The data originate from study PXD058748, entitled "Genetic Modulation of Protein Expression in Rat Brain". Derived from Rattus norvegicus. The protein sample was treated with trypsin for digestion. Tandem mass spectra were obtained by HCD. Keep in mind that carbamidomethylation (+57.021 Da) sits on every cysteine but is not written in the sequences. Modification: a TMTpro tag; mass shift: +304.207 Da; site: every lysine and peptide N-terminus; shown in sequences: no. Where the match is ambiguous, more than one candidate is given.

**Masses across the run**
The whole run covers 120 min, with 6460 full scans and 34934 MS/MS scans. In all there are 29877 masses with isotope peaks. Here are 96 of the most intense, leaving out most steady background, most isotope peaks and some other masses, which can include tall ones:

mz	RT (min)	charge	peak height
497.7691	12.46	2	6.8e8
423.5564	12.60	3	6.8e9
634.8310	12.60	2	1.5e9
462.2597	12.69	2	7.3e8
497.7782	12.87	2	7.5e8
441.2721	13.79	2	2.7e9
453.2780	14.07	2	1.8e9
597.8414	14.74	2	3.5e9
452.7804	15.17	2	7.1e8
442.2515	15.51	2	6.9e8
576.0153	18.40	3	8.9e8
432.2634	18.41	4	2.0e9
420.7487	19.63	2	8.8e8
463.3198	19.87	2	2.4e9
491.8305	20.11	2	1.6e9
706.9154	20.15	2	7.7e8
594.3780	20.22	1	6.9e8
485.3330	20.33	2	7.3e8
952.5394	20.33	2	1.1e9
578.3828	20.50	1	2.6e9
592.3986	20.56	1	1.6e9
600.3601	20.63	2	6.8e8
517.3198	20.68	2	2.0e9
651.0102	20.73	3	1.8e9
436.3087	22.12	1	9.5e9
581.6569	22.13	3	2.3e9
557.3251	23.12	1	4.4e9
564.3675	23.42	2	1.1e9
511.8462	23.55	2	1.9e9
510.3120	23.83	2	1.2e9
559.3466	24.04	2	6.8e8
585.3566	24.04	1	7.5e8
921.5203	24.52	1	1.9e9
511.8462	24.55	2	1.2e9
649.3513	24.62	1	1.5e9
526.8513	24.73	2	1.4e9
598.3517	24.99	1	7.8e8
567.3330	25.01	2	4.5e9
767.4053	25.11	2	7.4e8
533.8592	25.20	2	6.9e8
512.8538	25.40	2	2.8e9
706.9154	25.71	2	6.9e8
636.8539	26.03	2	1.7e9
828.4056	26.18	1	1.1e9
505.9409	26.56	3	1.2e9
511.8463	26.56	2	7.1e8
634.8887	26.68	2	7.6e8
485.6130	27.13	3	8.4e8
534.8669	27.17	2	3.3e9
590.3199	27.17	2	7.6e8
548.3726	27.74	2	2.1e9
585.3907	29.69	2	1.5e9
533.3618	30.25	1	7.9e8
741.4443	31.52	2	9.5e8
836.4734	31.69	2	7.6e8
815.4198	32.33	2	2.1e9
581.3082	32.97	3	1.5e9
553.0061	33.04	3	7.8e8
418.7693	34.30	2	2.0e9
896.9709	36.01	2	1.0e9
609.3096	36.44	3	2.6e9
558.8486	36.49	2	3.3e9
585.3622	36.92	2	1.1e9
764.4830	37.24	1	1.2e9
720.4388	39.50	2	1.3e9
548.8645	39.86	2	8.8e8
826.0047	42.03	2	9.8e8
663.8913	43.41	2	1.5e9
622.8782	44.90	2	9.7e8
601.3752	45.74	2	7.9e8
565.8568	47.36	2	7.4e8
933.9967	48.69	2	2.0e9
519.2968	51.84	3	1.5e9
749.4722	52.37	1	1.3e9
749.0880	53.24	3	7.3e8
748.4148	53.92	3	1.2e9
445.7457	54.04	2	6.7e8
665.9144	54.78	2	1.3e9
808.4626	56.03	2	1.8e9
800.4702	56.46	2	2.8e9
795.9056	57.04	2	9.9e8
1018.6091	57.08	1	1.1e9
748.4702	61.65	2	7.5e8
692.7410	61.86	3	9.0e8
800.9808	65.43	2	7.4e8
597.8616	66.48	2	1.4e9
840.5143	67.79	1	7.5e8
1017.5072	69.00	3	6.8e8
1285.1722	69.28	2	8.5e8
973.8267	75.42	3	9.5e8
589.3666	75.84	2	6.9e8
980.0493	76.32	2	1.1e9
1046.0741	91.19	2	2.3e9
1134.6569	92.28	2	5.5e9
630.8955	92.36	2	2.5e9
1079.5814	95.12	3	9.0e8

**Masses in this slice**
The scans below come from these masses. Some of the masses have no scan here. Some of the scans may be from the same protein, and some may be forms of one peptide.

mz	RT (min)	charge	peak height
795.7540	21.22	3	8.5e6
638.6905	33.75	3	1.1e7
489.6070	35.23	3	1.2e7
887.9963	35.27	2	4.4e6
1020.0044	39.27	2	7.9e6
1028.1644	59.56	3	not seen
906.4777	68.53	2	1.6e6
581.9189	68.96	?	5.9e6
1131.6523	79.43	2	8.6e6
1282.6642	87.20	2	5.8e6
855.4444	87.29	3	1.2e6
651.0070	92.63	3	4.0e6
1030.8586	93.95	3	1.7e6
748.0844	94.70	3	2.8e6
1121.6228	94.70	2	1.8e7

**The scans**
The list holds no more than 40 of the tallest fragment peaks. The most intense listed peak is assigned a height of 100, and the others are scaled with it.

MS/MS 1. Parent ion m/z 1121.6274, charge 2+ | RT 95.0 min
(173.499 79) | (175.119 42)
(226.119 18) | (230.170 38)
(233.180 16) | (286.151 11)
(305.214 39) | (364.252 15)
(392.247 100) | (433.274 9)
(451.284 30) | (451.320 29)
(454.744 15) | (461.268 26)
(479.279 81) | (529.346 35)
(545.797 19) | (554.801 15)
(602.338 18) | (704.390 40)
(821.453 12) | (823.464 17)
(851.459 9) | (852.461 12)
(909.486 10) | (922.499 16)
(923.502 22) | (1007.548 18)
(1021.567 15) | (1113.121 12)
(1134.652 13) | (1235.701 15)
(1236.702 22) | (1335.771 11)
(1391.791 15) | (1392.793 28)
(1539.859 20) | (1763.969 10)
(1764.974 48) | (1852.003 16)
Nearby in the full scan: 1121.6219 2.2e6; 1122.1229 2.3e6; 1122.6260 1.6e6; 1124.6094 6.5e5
Interpreted peaks: y1 175.12; int PQ 226.12; y2-NH3 286.15; intact tag 305.21; a1 364.25; b1 392.25; a2 451.28; b2-H2O 461.27; b2 479.28; y4 529.35; b4 704.39; y6 821.45; a5 823.46; b5 851.46; y7 922.50; b7 1007.55; y8 1021.57; y9 1134.65; y10 1235.70; y10 13C 1236.70; y12 1391.79; y15 1763.97
Sequences that fit:
* SSPQFGVTLVTYELLQR	very high
Protein: Electrogenic aspartate/glutamate antiporter SLC25A12, mitochondrial (Slc25a12, F1LX07)

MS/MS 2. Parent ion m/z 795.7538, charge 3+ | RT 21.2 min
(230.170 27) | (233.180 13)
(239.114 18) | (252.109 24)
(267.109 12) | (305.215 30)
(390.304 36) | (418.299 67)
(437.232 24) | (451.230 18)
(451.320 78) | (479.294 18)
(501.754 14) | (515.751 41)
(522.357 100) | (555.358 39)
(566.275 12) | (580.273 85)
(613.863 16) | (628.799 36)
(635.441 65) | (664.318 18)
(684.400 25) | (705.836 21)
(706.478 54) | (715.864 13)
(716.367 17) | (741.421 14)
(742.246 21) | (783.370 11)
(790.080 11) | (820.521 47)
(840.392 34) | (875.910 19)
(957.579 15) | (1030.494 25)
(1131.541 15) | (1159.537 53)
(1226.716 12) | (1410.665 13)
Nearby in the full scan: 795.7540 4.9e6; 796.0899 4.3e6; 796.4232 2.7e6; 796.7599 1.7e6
Interpreted peaks: int TH 239.11; int HN 252.11; int HE 267.11; intact tag 305.22; a1 390.30; b1 418.30; b5++ 451.23; y1 451.32; y6++ 479.29; b6++ 515.75; y2 522.36; b2 555.36; b7++ 580.27; y9++ 613.86; b8++ 628.80; y3 635.44; b9++ 664.32; b3 684.40; b10-H2O++ 705.84; y4 706.48; b4 741.42; b11++ 783.37; precursor-NH3+++ 790.08; y5 820.52; b12++ 840.39; b13++ 875.91; y6 957.58; b6 1030.49; a7 1131.54; b7 1159.54; y9 1226.72; b10-H2O 1410.67
Sequences that fit:
* IHEGCEEPATHNALAK	very high
Protein: Clathrin heavy chain 1 (Cltc, P11442)

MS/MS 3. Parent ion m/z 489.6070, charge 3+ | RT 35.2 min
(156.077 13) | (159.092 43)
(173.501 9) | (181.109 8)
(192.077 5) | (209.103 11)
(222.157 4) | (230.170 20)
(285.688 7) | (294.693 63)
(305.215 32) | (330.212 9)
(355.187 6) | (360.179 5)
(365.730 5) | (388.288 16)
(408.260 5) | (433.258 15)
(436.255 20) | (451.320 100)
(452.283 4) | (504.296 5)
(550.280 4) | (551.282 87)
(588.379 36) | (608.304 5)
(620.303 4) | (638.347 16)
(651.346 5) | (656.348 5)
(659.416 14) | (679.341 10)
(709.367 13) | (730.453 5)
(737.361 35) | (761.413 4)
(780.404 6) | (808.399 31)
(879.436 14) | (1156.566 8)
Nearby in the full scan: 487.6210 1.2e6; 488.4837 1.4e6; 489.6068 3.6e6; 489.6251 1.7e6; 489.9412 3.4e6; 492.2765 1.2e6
Interpreted peaks: immonium W 159.09; int AH-CO 181.11; int AH 209.10; y2++ 294.69; intact tag 305.22; y3++ 330.21; y4++ 365.73; a1 408.26; b1 436.26; y1 451.32; b2 551.28; y2 588.38; y3 659.42; a3 709.37; y4 730.45; b3 737.36; a4 780.40; b4 808.40; b5 879.44
Sequences that fit:
* MDWAAHK	very high
Protein: Protein NDRG2 (Ndrg2, Q8VBU2)

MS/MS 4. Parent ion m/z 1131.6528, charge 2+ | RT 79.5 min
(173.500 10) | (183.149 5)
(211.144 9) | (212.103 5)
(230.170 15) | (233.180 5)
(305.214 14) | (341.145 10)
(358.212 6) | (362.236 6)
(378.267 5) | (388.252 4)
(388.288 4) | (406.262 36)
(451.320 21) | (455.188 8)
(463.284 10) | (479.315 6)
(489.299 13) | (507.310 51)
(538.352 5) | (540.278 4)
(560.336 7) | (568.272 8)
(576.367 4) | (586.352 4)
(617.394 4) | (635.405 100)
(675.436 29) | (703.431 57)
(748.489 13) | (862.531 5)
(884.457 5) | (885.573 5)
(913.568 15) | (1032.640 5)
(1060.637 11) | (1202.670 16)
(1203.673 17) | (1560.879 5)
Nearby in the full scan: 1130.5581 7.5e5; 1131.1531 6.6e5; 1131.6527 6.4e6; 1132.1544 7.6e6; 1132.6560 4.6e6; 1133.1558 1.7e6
Interpreted peaks: int PL-CO 183.15; int PL 211.14; int PN 212.10; intact tag 305.21; int PNE 341.15; int PLF 358.21; a1 378.27; b1 406.26; y1 451.32; int PNEN 455.19; a2 479.32; b2-H2O 489.30; b2 507.31; y2 538.35; int PNENL 568.27; a3 576.37; b3-H2O 586.35; y3-H2O 617.39; y3 635.41; a4 675.44; b4 703.43; y4 748.49; y5 862.53; a6 885.57; b6 913.57; a7 1032.64; b7 1060.64; y8 1202.67; y8 13C 1203.67
Sequences that fit:
* TTPVPLFPNENLPSK	very high
Protein: La ribonucleoprotein domain family, member 6 (Predicted) (Larp6, A6J549)

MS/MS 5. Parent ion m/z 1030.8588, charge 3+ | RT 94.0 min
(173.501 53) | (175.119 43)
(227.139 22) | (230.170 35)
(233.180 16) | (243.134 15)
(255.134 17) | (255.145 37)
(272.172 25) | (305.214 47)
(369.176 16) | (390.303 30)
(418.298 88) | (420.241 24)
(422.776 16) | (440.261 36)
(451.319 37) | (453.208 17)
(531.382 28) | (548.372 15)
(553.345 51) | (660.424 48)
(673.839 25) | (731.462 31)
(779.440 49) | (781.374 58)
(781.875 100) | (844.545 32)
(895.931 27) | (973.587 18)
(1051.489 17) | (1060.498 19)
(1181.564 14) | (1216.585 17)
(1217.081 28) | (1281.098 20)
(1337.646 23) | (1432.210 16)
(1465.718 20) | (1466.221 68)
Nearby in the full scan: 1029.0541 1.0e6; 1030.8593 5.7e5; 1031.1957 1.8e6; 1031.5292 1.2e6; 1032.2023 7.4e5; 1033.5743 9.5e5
Interpreted peaks: y1 175.12; int IE 243.13; y2-NH3 255.15; y2 272.17; intact tag 305.21; a1 390.30; b1 418.30; y4 440.26; b2 531.38; y5 553.35; b3 660.42; b4 731.46; y7 779.44; y13++ 781.37; y13++ 13C 781.88; b5 844.55; b6 973.59
Sequences that fit:
* LIEAIEQAELDSECYSRPELPAPR	very high
Protein: Phosphatidylinositol 3-kinase regulatory subunit beta (Pik3r2, A6KA00)

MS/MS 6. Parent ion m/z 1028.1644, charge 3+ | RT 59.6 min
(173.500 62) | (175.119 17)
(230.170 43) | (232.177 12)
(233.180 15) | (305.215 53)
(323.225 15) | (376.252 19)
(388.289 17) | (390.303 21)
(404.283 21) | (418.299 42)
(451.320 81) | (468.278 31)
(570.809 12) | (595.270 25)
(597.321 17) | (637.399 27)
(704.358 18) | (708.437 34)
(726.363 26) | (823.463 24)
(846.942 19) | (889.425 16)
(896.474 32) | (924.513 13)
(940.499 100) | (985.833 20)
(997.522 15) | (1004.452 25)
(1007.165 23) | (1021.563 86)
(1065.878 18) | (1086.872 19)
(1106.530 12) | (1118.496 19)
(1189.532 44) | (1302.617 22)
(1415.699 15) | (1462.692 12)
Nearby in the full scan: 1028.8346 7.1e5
Interpreted peaks: intact tag 305.22; y1 451.32; b1 468.28; y7-H2O++ 570.81; b2 597.32; y2 637.40; y3 708.44; b3 726.36; y4 823.46; b4 889.43; y5 924.51; b5 1004.45; y6 1021.56; b6 1118.50; b7 1189.53; b8 1302.62; b9 1415.70
Sequences that fit:
* YEEYDNAIITM(ox)M(ox)NHPTDAWK	very high
Protein: Clathrin heavy chain 1 (Cltc, P11442)

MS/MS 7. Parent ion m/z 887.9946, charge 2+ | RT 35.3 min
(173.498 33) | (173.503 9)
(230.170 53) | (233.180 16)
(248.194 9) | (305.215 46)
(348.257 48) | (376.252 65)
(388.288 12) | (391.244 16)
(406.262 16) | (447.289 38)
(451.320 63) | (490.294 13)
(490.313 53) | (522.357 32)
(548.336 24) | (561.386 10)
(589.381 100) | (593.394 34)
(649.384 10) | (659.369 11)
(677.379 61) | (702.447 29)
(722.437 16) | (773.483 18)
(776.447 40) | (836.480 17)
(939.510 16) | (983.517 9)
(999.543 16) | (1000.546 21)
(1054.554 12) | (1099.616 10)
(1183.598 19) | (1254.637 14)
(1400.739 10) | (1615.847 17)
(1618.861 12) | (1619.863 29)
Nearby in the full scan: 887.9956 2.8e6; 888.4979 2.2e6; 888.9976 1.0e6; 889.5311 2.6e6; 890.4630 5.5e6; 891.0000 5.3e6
Interpreted peaks: intact tag 305.22; a1 348.26; b1 376.25; b2 447.29; y1 451.32; y2 522.36; b3 548.34; y3 593.39; a4 649.38; b4-H2O 659.37; b4 677.38; y4 722.44; b5 776.45; y5 836.48; b6 939.51; y6 999.54
Sequences that fit:
* AATEVYNEAAK	very high
Protein: BBSome complex member BBS4 (Bbs4, A0A8I6AHB5)

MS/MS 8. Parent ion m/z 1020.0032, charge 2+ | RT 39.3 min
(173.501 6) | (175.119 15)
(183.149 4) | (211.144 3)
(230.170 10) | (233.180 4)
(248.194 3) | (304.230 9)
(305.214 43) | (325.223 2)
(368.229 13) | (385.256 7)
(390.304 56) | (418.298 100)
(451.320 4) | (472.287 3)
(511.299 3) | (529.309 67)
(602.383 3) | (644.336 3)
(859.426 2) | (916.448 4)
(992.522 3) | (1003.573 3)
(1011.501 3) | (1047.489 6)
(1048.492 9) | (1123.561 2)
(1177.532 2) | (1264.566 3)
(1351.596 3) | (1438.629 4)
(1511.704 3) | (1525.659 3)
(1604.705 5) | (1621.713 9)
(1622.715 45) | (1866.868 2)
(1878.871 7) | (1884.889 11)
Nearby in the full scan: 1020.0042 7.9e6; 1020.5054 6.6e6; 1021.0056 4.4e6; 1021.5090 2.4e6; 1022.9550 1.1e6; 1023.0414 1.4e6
Interpreted peaks: y1 175.12; int PL-CO 183.15; int PL 211.14; intact tag 305.21; y3-NH3 368.23; y3 385.26; a1 390.30; b1 418.30; y4 472.29; y5-H2O 511.30; y5 529.31; b3 602.38; y6 644.34; y8 859.43; y9 916.45; b7 992.52; precursor-NH3++ 1011.50; y10 1047.49; b8 1123.56; y16 1621.71
Sequences that fit:
* LPSSSSEMGSQDGSPLR	very high
Protein: Glutathione hydrolase 7 (Ggt7, Q99MZ4)

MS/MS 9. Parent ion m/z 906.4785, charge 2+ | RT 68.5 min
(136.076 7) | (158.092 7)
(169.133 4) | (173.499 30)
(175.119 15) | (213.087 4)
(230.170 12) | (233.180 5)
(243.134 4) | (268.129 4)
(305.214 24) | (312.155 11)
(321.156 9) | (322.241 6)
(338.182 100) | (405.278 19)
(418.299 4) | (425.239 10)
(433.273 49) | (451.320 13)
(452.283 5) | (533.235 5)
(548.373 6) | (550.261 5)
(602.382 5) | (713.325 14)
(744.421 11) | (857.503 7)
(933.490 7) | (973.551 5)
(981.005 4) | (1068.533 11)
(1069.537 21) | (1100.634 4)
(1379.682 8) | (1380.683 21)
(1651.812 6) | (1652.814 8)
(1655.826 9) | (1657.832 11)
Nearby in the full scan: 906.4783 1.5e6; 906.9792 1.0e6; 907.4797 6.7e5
Interpreted peaks: immonium Y 136.08; y1-NH3 158.09; y1 175.12; int PD 213.09; int LE 243.13; intact tag 305.21; int PVD 312.16; y2-NH3 321.16; y2 338.18; a1 405.28; int PVDL 425.24; b1 433.27; y4-NH3 533.24; y4 550.26; y5 713.33; b4 744.42; b5 857.50; y8 1068.53; y11 1379.68
Sequences that fit:
* QPVDLLEYPDYR	very high
Protein: Pleckstrin homology domain interacting protein (Phip, F1M3B3)

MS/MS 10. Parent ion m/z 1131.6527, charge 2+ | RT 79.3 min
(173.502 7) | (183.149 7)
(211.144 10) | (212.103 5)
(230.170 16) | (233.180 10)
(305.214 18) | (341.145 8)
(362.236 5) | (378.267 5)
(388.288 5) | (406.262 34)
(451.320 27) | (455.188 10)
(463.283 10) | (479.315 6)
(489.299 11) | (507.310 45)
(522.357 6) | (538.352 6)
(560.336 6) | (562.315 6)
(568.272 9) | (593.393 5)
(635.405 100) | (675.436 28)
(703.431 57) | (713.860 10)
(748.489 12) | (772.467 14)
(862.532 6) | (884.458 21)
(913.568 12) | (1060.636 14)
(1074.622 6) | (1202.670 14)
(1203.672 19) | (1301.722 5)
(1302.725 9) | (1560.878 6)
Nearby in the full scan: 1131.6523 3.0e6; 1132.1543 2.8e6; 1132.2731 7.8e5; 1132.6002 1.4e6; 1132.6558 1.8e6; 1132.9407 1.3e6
The same precursor as scan 4 and at about the same time. The peaks in common include that scan's b6, b7, y1, y2, y3, y4, y5 and y8.
Interpreted peaks: int PL-CO 183.15; int PL 211.14; int PN 212.10; intact tag 305.21; int PNE 341.15; a1 378.27; b1 406.26; y1 451.32; int PNEN 455.19; a2 479.32; b2-H2O 489.30; b2 507.31; y2 538.35; int PNENL 568.27; y3 635.41; a4 675.44; b4 703.43; y4 748.49; y5 862.53; b6 913.57; b7 1060.64; y8 1202.67; y8 13C 1203.67
Sequences that fit:
* TTPVPLFPNENLPSK	very high
Protein: La ribonucleoprotein domain family, member 6 (Predicted) (Larp6, A6J549)

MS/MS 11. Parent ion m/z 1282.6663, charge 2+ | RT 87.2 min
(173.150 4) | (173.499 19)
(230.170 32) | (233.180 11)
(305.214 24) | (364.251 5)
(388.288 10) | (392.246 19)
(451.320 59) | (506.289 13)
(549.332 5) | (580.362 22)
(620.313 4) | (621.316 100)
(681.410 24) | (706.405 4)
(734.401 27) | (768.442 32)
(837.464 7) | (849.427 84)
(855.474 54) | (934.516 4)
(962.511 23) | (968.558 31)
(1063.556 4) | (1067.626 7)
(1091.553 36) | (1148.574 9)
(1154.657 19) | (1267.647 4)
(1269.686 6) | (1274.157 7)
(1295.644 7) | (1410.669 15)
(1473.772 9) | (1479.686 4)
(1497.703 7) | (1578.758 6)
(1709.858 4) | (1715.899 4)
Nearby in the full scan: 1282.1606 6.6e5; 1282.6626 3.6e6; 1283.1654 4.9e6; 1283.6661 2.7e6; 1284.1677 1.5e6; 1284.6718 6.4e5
Interpreted peaks: intact tag 305.21; a1 364.25; b1 392.25; y1 451.32; b2 506.29; y2 580.36; b3 621.32; y3 681.41; a4 706.41; b4 734.40; y4 768.44; y5-H2O 837.46; b5 849.43; y5 855.47; a6 934.52; b6 962.51; y6 968.56; a7 1063.56; y7 1067.63; b7 1091.55; b8 1148.57; y8 1154.66; a9 1267.65; y9 1269.69; precursor-NH3++ 1274.16; b9 1295.64; b10 1410.67; y11 1473.77; b11-H2O 1479.69; b11 1497.70; b12-H2O 1578.76; b13 1709.86; y13 1715.90
Sequences that fit:
* SNDIDLEGFDSVISSTEK	very high
Protein: SH3 domain-containing kinase-binding protein 1 (Sh3kbp1, Q925Q9)

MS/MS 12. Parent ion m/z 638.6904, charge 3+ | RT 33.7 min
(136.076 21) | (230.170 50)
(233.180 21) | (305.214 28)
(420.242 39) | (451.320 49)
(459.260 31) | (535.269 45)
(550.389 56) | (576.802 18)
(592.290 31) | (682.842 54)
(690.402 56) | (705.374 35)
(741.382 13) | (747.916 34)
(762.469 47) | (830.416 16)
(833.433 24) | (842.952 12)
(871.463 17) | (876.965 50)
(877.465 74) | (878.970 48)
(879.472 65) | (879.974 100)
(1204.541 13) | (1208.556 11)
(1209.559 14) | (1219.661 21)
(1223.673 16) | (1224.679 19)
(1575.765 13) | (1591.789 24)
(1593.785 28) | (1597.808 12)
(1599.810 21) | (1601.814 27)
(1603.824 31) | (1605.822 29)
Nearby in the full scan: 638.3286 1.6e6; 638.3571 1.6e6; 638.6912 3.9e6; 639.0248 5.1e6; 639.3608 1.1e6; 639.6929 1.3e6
Interpreted peaks: immonium Y 136.08; intact tag 305.21; b1 420.24; y1 451.32; b2 535.27; y2 550.39; b7++ 576.80; b3 592.29; b9++ 682.84; y9++ 690.40; b4 705.37; y10++ 747.92; y4 762.47; b5 833.43
Sequences that fit:
* DDGLQYRPDVK	very high
Protein: Tomoregulin-1 (Tmeff1, Q9QYV1)

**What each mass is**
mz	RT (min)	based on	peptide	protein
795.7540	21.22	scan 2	IHEGCEEPATHNALAK	Cltc
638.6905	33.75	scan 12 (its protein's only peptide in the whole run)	DDGLQYRPDVK	Tmeff1 (rests on one peptide)
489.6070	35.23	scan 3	MDWAAHK	Ndrg2
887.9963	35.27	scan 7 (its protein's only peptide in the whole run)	AATEVYNEAAK	Bbs4 (rests on one peptide)
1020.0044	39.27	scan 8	LPSSSSEMGSQDGSPLR	Ggt7
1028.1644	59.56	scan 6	YEEYDNAIITM(ox)M(ox)NHPTDAWK	Cltc
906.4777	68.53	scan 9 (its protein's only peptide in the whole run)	QPVDLLEYPDYR	Phip (rests on one peptide)
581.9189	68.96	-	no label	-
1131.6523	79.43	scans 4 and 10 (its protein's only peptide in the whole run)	TTPVPLFPNENLPSK	Larp6 (rests on one peptide)
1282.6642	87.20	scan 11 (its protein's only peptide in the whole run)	SNDIDLEGFDSVISSTEK	Sh3kbp1 (rests on one peptide)
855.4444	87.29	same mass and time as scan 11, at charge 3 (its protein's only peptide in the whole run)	SNDIDLEGFDSVISSTEK	Sh3kbp1 (rests on one peptide)
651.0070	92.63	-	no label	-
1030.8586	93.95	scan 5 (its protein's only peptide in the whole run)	LIEAIEQAELDSECYSRPELPAPR	Pik3r2 (rests on one peptide)
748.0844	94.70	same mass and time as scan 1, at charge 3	SSPQFGVTLVTYELLQR	Slc25a12
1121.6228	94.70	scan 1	SSPQFGVTLVTYELLQR	Slc25a12

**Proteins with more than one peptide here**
- Scans 2 and 6: 2 peptides of Clathrin heavy chain 1 (Cltc, P11442). These scans cover residues 866-881 and 1368-1387 of its 1675 residues.